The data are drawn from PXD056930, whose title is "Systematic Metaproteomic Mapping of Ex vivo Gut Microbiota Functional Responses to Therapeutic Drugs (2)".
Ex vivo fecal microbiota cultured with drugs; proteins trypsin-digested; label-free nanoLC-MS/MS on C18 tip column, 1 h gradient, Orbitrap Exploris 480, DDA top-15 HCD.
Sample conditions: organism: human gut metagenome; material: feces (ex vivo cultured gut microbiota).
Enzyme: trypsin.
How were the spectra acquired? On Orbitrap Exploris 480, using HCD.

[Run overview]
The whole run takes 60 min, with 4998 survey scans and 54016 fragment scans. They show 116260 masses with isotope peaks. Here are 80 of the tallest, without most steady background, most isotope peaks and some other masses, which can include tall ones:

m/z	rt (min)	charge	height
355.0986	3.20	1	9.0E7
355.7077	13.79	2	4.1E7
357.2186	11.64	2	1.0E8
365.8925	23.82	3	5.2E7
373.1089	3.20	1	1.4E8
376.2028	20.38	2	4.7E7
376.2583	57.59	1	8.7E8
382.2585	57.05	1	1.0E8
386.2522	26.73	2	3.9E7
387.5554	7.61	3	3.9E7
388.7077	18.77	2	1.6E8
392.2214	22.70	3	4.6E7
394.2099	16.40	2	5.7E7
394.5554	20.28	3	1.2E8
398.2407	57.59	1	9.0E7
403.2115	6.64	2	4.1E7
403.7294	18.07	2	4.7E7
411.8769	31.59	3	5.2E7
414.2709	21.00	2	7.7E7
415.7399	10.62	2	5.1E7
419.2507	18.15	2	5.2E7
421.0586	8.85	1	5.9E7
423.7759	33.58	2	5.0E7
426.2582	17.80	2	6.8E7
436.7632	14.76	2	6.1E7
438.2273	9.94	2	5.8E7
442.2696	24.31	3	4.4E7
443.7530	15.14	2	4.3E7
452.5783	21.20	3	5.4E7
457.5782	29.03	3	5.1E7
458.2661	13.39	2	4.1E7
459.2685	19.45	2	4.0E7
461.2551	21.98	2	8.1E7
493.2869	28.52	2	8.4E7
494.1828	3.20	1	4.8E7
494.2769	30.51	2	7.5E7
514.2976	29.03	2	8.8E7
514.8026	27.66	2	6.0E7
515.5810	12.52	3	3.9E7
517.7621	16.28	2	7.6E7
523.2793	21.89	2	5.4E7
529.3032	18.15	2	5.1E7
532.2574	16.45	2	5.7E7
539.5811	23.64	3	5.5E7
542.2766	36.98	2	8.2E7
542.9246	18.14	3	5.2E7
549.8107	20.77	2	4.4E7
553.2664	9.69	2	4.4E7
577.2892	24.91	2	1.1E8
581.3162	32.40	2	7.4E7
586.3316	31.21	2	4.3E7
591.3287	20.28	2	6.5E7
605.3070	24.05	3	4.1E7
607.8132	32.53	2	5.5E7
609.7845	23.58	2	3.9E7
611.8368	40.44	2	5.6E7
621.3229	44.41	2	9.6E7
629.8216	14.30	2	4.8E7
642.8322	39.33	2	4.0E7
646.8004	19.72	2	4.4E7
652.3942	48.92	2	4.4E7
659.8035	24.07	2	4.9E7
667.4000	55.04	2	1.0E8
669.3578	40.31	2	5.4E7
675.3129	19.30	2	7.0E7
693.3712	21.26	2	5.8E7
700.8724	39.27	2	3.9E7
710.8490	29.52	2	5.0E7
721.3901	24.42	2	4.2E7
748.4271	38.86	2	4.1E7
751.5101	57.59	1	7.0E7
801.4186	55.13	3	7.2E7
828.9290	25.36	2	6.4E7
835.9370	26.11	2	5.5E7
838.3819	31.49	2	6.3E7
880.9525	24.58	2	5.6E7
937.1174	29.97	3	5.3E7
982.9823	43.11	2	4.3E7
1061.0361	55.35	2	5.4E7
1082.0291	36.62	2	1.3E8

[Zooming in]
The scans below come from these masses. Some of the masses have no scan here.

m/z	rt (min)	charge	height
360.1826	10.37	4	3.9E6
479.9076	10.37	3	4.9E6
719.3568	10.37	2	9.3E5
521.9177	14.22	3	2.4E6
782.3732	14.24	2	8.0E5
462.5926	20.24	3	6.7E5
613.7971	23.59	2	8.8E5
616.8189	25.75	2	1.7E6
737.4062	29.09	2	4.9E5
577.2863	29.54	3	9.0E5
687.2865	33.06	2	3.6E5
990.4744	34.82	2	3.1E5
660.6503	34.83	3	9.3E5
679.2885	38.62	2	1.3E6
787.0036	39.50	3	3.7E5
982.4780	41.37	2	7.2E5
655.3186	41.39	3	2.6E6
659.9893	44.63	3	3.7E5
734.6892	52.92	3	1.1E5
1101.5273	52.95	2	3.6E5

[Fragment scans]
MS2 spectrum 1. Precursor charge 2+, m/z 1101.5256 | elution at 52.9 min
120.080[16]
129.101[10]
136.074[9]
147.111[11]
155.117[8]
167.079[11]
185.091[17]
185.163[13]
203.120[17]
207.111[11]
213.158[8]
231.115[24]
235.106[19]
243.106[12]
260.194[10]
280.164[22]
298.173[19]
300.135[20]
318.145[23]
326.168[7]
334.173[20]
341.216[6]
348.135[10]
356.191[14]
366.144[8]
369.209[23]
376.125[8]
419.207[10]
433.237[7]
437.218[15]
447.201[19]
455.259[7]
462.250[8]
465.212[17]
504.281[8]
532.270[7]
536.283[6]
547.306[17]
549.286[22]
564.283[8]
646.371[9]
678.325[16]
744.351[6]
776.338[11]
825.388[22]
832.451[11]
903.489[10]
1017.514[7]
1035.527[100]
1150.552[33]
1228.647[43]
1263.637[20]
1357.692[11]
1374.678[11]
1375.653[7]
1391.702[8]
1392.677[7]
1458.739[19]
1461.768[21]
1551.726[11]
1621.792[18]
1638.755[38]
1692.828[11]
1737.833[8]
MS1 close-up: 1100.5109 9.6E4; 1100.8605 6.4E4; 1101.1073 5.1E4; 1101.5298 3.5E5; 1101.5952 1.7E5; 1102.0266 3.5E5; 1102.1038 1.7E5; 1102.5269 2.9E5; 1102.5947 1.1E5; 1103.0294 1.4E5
Fragment annotation: 147.111 y1, 260.194 y2, 462.250 y4, 549.286 y5, 678.325 y6, 825.388 y7, 1035.527 y9, 1150.552 y10, 1263.637 y11, 1391.702 y12, 1551.726 y13, 1638.755 y14, 1737.833 y15, 231.115 b2, 318.145 b3, 465.212 b4, 564.283 b5, 129.101 y1-H2O, 1017.514 y9-H2O, 1374.678 y12-NH3, 300.135 b3-H2O, 447.201 b4-H2O, 203.120 a2, 437.218 a4, 536.283 a5, 207.111 int(SF-CO), 235.106 int(SF), 326.168 int(LDP), 334.173 int(SFV), 348.135 int(MSF-H2O), 366.144 int(MSF), 376.125 int(SC[+57.0215]Q), 120.080 F immonium
Top candidate: VMSFVSC[+57.0215]QLDPLFESSDLK [0.99]
Another precursor seems to contribute: VIPSIAYTEPEVAWVGLTEK/2 at m/z 1101.59, with 213.158 b2, 547.306 y5, 646.371 y6, 832.451 y7, 903.489 y8, 1228.647 y11, 1357.692 y12, 1458.739 y13, 1621.792 y14, 1692.828 y15

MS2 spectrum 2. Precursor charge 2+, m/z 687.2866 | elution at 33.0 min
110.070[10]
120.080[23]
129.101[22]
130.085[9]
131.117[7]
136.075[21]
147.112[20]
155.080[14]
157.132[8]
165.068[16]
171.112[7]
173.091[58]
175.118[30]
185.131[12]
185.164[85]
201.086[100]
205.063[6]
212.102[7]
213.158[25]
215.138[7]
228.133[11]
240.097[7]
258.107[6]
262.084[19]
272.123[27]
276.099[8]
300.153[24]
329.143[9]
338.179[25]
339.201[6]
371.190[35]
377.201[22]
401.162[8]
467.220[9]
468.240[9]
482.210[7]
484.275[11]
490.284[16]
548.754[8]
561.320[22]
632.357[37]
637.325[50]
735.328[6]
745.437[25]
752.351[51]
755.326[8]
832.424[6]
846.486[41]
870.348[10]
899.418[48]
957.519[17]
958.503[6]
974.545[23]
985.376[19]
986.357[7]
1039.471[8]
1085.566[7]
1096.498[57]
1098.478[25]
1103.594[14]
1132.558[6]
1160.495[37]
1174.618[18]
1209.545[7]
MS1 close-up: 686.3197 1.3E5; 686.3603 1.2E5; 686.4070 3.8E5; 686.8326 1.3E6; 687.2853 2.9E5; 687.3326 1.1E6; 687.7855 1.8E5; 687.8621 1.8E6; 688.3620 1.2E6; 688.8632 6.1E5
Fragment annotation: 175.118 y1, 482.210 y3, 755.326 y5, 870.348 y6, 985.376 y7, 1098.478 y8, 276.099 b2, 212.102 b2-CH4SO, 120.080 F immonium
Top candidate: M[+15.9949]QLDDC[+57.0215]LFC[+57.0215]R [0.90]
Another precursor seems to contribute: AEAEQTLAALTEK/2 at m/z 687.86, with 147.112 y1, 201.086 b2, 272.123 b3, 377.201 y3, 401.162 b4, 490.284 y4, 561.320 y5, 632.357 y6, 745.437 y7, 846.486 y8, 974.545 y9, 1174.618 y11

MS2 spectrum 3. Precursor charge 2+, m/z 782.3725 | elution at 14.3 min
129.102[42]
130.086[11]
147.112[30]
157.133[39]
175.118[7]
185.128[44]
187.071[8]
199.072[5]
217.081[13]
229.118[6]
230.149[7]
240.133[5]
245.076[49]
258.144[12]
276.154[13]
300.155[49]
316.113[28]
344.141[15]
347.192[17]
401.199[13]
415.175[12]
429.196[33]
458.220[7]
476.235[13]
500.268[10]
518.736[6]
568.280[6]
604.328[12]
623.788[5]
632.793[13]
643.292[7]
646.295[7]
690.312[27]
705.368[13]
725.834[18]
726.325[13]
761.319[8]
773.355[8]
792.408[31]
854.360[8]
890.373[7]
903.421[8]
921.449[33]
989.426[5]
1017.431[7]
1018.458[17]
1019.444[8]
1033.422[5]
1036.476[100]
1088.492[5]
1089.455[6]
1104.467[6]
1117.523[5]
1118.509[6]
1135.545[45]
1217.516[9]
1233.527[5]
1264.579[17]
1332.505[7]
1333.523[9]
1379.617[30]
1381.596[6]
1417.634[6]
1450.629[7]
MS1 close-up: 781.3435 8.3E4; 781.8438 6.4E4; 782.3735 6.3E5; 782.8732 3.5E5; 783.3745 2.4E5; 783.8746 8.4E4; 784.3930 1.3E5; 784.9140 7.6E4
Fragment annotation: 147.112 y1, 276.154 y2, 347.192 y3, 476.235 y4, 604.328 y5, 705.368 y6, 792.408 y7, 921.449 y8, 1036.476 y9, 518.736 y9++, 1135.545 y10, 568.280 y10++, 1264.579 y11, 632.793 y11++, 1379.617 y12, 690.312 y12++, 1450.629 y13, 725.834 y13++, 185.128 b2, 300.155 b3, 429.196 b4, 643.292 b6, 1088.492 b10, 1417.634 b13, 129.102 y1-H2O, 130.086 y1-NH3, 258.144 y2-H2O, 458.220 y4-H2O, 1018.458 y9-H2O, 1019.444 y9-NH3, 1117.523 y10-H2O, 1118.509 y10-NH3, 623.788 y11-H2O++, 157.133 a2, 401.199 a4, 773.355 prec-H2O++, 187.071 int(AD), 199.072 int(ES-H2O), 217.081 int(ES), 229.118 int(EV), 230.149 int(TK), 245.076 int(DE), 316.113 int(ADE), 344.141 int(DEV)
Top candidate: LADEVDESTKEAEK [0.99]

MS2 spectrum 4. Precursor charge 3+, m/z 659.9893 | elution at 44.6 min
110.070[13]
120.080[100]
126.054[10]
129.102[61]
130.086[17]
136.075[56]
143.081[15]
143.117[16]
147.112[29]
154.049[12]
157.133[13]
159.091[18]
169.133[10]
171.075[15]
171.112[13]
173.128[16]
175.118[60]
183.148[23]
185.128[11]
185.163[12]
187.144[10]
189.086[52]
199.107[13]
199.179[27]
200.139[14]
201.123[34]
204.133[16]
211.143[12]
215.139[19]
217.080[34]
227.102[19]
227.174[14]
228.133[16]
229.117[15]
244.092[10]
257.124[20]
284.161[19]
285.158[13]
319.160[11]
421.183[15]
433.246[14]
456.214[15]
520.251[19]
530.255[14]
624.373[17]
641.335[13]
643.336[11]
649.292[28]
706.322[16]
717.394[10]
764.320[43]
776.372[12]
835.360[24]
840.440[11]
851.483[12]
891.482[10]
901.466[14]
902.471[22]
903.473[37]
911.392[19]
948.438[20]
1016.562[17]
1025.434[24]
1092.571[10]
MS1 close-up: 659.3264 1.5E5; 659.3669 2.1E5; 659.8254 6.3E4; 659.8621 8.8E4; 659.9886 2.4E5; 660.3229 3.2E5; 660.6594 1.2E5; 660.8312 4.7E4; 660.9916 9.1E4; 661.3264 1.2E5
Fragment annotation: nothing assigned
Top candidate: not identified

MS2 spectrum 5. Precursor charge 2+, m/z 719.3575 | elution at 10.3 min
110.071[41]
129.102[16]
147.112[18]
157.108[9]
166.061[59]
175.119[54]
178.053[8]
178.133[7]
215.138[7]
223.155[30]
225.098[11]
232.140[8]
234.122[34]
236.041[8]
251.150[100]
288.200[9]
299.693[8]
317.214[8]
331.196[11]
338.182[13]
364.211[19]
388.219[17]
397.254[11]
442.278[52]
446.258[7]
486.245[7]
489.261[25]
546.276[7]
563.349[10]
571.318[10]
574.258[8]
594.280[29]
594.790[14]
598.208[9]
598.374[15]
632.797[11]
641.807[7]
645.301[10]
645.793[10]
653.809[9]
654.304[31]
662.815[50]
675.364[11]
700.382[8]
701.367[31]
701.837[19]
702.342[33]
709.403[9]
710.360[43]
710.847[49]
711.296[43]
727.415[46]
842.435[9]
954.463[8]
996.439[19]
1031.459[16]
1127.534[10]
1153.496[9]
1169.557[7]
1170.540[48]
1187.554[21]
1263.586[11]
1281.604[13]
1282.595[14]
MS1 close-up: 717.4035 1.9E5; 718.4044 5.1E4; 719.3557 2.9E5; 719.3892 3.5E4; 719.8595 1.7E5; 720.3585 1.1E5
Fragment annotation: 175.119 y1, 232.140 y2, 442.278 y4, 598.374 y5, 727.415 y6, 364.211 y6++, 842.435 y7, 486.245 y8++, 1187.554 y10, 594.280 y10++, 662.815 y11++, 251.150 b2, 338.182 b3, 711.296 b6, 996.439 b8, 1263.586 b11, 157.108 y1-H2O, 709.403 y6-H2O, 954.463 y8-NH3, 1169.557 y10-H2O, 1170.540 y10-NH3, 653.809 y11-H2O++, 654.304 y11-NH3++, 594.790 b10-H2O++, 223.155 a2, 710.360 prec-H2O++, 710.847 prec-NH3++, 225.098 int(HS), 110.071 H immonium
Top candidate: IHSEEDERPIGR [0.99]

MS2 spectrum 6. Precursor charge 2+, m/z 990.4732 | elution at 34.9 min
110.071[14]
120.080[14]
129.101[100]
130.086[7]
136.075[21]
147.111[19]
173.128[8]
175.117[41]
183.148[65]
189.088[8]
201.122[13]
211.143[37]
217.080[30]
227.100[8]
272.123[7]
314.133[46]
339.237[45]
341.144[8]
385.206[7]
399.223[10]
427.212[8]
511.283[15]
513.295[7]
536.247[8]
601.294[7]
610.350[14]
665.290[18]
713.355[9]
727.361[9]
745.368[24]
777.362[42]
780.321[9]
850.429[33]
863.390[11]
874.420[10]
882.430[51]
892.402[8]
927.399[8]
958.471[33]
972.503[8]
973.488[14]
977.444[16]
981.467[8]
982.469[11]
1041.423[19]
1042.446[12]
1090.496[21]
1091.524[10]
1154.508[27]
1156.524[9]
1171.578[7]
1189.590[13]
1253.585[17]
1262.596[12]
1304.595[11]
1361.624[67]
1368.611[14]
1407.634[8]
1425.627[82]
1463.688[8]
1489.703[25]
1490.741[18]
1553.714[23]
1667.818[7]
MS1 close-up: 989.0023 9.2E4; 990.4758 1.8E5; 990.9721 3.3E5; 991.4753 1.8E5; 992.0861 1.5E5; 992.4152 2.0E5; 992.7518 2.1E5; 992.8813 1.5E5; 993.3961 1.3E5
Fragment annotation: 175.117 y1, 536.247 y4, 665.290 y5, 780.321 y6, 1041.423 y8, 1154.508 y9, 1253.585 y10, 1368.611 y11, 1425.627 y12, 1553.714 y13, 777.362 y13++, 882.430 y15++, 217.080 b2, 314.133 b3, 427.212 b4, 727.361 b7, 601.294 y5-CH4SO, 863.390 y7-CH4SO, 1361.624 y12-CH4SO, 1407.634 y12-H2O, 745.368 y13-CH4SO++, 850.429 y15-CH4SO++, 189.088 a2, 399.223 a4, 958.471 prec-CH4SO++, 981.467 prec-H2O++, 272.123 int(GDV), 339.237 int(PIK), 385.206 int(GDVL), 511.283 int(PIKGD), 610.350 int(PIKGDV), 120.080 F immonium
Top candidate: SEPIKGDVLNFDEVM[+15.9949]DR [0.99]

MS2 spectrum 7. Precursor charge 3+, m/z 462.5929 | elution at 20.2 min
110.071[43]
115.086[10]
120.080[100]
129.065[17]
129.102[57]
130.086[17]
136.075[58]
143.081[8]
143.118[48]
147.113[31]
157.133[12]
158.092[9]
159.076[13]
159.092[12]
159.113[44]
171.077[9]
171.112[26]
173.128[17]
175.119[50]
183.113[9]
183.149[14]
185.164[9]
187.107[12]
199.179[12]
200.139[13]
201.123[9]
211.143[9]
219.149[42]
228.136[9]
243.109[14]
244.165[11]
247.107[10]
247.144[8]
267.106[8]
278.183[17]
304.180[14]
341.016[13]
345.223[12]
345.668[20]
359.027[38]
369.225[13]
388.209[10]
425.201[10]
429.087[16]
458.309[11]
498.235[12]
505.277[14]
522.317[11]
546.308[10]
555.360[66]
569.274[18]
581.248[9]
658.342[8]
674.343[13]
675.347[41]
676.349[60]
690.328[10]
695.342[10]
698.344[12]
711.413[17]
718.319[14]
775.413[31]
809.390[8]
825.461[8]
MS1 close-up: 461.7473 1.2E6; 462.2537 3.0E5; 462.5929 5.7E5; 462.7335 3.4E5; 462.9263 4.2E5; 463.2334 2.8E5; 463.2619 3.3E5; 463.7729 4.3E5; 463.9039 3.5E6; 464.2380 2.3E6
Fragment annotation: 175.119 y1, 345.223 y3, 458.309 y4, 555.360 y5, 278.183 y5++, 187.107 b2, 718.319 b6, 158.092 y1-NH3, 159.113 a2, 690.328 a6, 110.071 H immonium
Top candidate: SVEHQHLPLAVR [0.99]

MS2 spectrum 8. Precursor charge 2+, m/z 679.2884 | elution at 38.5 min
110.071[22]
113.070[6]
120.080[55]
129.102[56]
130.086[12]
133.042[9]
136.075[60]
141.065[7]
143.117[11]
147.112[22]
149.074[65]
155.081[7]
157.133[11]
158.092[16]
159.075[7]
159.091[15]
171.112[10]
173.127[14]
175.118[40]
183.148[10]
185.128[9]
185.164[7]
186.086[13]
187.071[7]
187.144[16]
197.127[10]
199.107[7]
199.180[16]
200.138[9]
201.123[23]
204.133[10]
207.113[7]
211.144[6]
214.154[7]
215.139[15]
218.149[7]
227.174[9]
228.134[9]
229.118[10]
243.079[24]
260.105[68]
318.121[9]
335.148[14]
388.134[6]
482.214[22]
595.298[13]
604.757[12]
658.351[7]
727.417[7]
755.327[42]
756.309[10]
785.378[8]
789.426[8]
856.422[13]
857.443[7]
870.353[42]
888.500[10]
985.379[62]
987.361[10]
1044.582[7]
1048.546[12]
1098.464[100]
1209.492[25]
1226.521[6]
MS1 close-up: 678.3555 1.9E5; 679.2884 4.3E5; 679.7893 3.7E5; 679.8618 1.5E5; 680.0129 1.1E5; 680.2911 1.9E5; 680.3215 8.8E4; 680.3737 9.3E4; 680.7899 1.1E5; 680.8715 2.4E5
Relative to scan 2, this peptide measures about 16.00 Da lighter. Shared peaks include scan 2's y1, y3, y5, y6, y7 and y8. Shifted by that mass: that scan's b2 to 260.105.
Fragment annotation: 175.118 y1, 335.148 y2, 482.214 y3, 595.298 y4, 755.327 y5, 870.353 y6, 985.379 y7, 1098.464 y8, 1226.521 y9, 260.105 b2, 158.092 y1-NH3, 318.121 y2-NH3, 1209.492 y9-NH3, 604.757 y9-H2O++, 243.079 b2-NH3, 201.123 int(LD-CO), 229.118 int(LD), 120.080 F immonium, 133.042 C(cam) immonium
Top candidate: MQLDDC[+57.0215]LFC[+57.0215]R [0.99]

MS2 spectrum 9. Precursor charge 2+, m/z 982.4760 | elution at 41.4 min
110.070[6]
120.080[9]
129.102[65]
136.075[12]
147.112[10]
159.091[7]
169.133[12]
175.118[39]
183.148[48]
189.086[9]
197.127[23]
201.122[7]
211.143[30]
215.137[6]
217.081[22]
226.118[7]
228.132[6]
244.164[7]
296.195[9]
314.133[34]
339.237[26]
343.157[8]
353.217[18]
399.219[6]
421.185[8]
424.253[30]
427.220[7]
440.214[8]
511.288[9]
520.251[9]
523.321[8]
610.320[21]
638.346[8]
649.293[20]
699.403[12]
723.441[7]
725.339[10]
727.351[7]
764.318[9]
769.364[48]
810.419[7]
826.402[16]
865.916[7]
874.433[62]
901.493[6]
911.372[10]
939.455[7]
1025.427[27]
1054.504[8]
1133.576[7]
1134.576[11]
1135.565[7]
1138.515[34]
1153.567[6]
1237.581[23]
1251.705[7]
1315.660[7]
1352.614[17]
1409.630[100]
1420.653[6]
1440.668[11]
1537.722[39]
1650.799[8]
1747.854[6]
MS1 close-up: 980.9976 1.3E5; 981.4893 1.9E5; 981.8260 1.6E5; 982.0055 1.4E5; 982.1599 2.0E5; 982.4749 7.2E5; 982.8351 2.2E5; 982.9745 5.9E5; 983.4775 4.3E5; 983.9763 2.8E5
Relative to scan 6, the neutral mass is about 15.99 Da lighter. Recurring here: scan 6's b2, b3, b4, b7 and y1. Shifted by that mass: that scan's y4 to 520.251, y5 to 649.293, y6 to 764.318, y8 to 1025.427, y9 to 1138.515.
Fragment annotation: 175.118 y1, 421.185 y3, 520.251 y4, 649.293 y5, 764.318 y6, 1025.427 y8, 1138.515 y9, 1237.581 y10, 1352.614 y11, 1409.630 y12, 1537.722 y13, 769.364 y13++, 1650.799 y14, 1747.854 y15, 874.433 y15++, 217.081 b2, 314.133 b3, 427.220 b4, 727.351 b7, 865.916 y15-NH3++, 189.086 a2, 399.219 a4, 183.148 int(PI-CO), 211.143 int(PI), 228.132 int(LN), 339.237 int(PIK), 511.288 int(PIKGD), 120.080 F immonium
Top candidate: SEPIKGDVLNFDEVMDR [0.99]

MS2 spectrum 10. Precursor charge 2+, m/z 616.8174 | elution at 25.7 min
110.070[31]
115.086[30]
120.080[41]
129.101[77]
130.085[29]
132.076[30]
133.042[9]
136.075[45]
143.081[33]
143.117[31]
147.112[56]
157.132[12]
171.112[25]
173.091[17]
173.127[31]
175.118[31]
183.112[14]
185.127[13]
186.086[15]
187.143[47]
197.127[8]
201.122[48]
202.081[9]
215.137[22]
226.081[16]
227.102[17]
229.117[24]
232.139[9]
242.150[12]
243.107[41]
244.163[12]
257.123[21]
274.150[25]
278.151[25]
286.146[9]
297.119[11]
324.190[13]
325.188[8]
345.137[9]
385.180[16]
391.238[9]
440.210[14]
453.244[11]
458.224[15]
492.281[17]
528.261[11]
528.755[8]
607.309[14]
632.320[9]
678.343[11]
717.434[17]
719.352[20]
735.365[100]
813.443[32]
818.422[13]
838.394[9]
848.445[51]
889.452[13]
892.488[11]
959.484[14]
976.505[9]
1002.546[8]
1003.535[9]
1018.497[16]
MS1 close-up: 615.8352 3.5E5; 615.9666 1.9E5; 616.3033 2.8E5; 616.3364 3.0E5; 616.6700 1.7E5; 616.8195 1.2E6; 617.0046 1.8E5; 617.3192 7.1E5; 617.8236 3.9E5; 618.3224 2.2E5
Fragment annotation: 147.112 y1, 278.151 y2, 391.238 y3, 492.281 y4, 607.309 y5, 678.343 y6, 735.365 y7, 848.445 y8, 976.505 y9, 143.081 b2, 257.123 b3, 385.180 b4, 129.101 y1-H2O, 130.085 y1-NH3, 959.484 y9-NH3, 115.086 a2, 242.150 int(LGA), 345.137 int(GADT)
Top candidate: AANQLGADTLMK [0.99]

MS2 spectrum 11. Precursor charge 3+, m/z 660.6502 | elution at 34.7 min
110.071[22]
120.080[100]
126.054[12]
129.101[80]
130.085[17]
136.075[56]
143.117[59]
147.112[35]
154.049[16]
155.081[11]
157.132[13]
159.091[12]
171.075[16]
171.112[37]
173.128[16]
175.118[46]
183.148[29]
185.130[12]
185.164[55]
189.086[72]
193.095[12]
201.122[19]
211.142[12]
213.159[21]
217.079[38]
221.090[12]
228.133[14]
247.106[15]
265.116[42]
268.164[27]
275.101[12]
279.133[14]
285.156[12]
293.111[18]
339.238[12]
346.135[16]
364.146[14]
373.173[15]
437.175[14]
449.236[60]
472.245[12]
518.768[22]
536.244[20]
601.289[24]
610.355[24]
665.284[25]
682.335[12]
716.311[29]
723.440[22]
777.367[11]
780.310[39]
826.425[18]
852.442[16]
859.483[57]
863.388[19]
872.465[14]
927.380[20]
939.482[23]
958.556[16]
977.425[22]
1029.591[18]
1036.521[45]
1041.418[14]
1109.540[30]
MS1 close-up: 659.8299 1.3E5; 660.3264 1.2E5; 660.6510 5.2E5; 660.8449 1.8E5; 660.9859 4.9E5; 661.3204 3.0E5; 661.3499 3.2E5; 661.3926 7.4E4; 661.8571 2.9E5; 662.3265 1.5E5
Same neutral mass as scan 6, at another charge and at about the same time. Shared peaks include scan 6's b2, y1, y4, y5, y6 and y8.
Fragment annotation: 175.118 y1, 437.175 y3, 536.244 y4, 665.284 y5, 780.310 y6, 927.380 y7, 1041.418 y8, 217.079 b2, 826.425 b8, 472.245 y4-CH4SO, 601.289 y5-CH4SO, 716.311 y6-CH4SO, 977.425 y8-CH4SO, 1036.521 b10-NH3, 518.768 b10-NH3++, 189.086 a2, 339.238 int(PIK), 120.080 F immonium
Top candidate: SEPIKGDVLNFDEVM[+15.9949]DR [0.99]

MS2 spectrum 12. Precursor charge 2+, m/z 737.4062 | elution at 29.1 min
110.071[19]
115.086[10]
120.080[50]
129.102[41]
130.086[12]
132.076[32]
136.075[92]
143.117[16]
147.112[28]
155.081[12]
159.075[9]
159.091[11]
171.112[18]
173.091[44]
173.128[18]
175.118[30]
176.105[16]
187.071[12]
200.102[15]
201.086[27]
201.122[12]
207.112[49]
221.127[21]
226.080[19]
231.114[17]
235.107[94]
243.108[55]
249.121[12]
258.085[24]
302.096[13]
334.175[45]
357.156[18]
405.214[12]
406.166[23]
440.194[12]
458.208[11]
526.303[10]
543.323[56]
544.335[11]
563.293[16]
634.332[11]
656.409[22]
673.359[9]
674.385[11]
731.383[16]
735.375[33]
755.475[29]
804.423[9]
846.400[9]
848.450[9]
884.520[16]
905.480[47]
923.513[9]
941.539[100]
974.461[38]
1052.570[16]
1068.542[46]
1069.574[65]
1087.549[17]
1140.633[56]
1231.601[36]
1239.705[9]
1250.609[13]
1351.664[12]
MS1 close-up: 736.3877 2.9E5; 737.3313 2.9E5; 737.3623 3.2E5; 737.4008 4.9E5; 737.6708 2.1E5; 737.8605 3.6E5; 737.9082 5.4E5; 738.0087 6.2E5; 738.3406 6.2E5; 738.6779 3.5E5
Fragment annotation: 175.118 y1, 543.323 y5, 656.409 y6, 755.475 y7, 884.520 y8, 941.539 y9, 1140.633 y11, 1239.705 y12, 235.107 b2, 334.175 b3, 405.214 b4, 1052.570 y10-NH3, 207.112 a2, 136.075 Y immonium
Top candidate: AYVAQGEVLPVATR [0.99]

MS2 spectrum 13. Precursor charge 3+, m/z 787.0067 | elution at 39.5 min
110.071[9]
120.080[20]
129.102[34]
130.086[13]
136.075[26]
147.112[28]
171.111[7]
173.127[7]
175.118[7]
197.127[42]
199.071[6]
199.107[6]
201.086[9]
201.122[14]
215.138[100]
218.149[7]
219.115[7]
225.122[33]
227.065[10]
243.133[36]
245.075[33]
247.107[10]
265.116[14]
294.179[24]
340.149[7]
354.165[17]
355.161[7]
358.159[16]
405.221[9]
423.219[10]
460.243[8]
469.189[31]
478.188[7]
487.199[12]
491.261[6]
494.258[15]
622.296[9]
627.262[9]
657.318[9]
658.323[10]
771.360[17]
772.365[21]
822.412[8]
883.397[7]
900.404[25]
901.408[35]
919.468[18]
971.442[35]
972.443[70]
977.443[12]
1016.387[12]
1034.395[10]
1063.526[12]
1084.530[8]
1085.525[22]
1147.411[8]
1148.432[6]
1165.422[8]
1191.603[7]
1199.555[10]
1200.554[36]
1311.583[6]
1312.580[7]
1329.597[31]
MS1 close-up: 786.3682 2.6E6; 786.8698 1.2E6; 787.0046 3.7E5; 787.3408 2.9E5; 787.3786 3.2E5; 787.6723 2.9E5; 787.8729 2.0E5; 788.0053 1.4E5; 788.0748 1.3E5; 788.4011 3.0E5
Fragment annotation: 147.112 y1, 218.149 y2, 491.261 y4, 622.296 y5, 822.412 y7, 919.468 y8, 460.243 y8++, 1063.526 y10, 1034.395 b8, 129.102 y1-H2O, 130.086 y1-NH3, 201.122 y2-NH3, 1016.387 b8-H2O, 1148.432 b9-NH3, 265.116 a2, 136.075 Y immonium
Top candidate: EYDPEREDMMGSPTVMSWAK [0.90]

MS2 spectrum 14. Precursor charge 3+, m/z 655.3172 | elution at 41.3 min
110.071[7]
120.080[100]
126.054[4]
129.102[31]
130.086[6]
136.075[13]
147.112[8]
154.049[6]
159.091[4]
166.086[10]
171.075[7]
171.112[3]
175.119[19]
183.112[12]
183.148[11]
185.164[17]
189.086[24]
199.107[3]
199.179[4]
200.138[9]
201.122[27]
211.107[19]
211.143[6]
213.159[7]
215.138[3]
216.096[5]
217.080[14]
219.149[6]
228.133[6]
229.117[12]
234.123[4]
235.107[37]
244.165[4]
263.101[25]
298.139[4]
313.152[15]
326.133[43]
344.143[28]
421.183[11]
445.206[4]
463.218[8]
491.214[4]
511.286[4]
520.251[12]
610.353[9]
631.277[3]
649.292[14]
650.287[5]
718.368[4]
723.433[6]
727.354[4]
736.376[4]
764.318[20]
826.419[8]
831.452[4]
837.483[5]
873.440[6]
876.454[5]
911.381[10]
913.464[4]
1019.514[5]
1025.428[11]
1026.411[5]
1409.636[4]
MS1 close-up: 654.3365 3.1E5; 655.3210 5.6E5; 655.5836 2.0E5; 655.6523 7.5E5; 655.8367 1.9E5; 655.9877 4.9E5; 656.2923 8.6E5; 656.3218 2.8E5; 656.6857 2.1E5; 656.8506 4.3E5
Same neutral mass as scan 9, at another charge and at about the same time. Recurring here: that scan's b7, y1, y3, y4, y5, y6, y8 and y12.
Fragment annotation: 175.119 y1, 421.183 y3, 520.251 y4, 649.292 y5, 764.318 y6, 911.381 y7, 1025.428 y8, 1409.636 y12, 217.080 b2, 727.354 b7, 826.419 b8, 631.277 y5-H2O, 189.086 a2, 326.133 int(DEV-H2O), 344.143 int(DEV), 511.286 int(PIKGD), 610.353 int(PIKGDV), 120.080 F immonium
Top candidate: SEPIKGDVLNFDEVMDR [0.99]

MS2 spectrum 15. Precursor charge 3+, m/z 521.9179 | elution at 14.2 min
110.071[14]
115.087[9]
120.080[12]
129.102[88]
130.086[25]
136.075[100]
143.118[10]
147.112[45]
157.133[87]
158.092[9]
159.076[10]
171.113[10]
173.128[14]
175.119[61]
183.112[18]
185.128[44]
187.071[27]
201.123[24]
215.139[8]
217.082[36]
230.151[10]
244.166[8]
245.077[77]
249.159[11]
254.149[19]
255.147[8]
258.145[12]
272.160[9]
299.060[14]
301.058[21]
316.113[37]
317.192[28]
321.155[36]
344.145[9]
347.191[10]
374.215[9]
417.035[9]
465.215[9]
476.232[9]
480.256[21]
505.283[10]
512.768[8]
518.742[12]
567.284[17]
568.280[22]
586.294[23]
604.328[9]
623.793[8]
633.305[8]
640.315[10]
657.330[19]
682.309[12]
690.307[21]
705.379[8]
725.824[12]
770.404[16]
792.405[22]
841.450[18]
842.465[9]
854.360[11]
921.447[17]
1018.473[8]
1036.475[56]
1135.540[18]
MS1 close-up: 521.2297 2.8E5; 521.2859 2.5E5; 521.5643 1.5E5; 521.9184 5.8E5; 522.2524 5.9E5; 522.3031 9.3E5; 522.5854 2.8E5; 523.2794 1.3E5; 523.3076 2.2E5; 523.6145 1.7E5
Same neutral mass as scan 3, at another charge and at about the same time. Recurring here: that scan's y7, y8, y9, y9++, y10, y10++, y12++ and y13++.
Fragment annotation: 147.112 y1, 347.191 y3, 476.232 y4, 604.328 y5, 705.379 y6, 792.405 y7, 921.447 y8, 1036.475 y9, 518.742 y9++, 1135.540 y10, 568.280 y10++, 690.307 y12++, 725.824 y13++, 185.128 b2, 129.102 y1-H2O, 130.086 y1-NH3, 258.145 y2-H2O, 1018.473 y9-H2O, 623.793 y11-H2O++, 157.133 a2, 272.160 a3, 316.113 int(ADE), 344.145 int(DEV)
Top candidate: LADEVDESTKEAEK [0.99]

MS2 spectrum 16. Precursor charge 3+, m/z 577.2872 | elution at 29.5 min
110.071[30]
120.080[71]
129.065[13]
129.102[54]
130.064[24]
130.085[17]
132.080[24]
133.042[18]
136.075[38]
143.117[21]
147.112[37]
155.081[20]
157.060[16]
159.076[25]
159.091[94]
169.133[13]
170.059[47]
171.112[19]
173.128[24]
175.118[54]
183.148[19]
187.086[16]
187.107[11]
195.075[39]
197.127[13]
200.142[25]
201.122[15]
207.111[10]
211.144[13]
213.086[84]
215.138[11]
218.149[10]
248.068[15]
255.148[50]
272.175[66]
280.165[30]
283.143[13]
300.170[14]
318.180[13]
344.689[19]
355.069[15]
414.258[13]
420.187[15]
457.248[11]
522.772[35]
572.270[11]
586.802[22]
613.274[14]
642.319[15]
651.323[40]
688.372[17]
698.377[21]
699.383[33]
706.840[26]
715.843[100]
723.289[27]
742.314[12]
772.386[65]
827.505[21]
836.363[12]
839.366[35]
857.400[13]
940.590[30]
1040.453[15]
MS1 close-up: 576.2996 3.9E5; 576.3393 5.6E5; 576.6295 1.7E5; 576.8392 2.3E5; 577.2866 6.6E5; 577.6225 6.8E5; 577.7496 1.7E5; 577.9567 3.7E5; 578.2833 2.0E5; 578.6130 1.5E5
Fragment annotation: 175.118 y1, 280.165 y4++, 688.372 y5, 344.689 y5++, 522.772 y9++, 586.802 y10++, 651.323 y11++, 715.843 y12++, 772.386 y13++, 300.170 b2, 857.400 y7-NH3, 642.319 y11-H2O++, 706.840 y12-H2O++, 272.175 a2, 159.091 W immonium
Top candidate: WLEEQGLADEEVRR [0.99]

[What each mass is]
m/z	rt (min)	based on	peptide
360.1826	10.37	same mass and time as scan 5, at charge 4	IHSEEDERPIGR
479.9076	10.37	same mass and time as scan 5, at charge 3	IHSEEDERPIGR
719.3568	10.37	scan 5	IHSEEDERPIGR
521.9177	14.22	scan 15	LADEVDESTKEAEK
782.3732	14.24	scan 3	LADEVDESTKEAEK
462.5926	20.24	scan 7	SVEHQHLPLAVR
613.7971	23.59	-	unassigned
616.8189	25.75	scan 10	AANQLGADTLMK
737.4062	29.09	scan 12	AYVAQGEVLPVATR
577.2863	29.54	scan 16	WLEEQGLADEEVRR
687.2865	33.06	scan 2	M[+15.9949]QLDDC[+57.0215]LFC[+57.0215]R
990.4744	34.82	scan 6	SEPIKGDVLNFDEVM[+15.9949]DR
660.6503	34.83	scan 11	SEPIKGDVLNFDEVM[+15.9949]DR
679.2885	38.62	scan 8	MQLDDC[+57.0215]LFC[+57.0215]R
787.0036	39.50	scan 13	EYDPEREDMMGSPTVMSWAK
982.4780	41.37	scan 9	SEPIKGDVLNFDEVMDR
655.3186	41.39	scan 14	SEPIKGDVLNFDEVMDR
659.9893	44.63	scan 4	unassigned
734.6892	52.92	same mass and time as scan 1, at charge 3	VMSFVSC[+57.0215]QLDPLFESSDLK
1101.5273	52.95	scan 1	VMSFVSC[+57.0215]QLDPLFESSDLK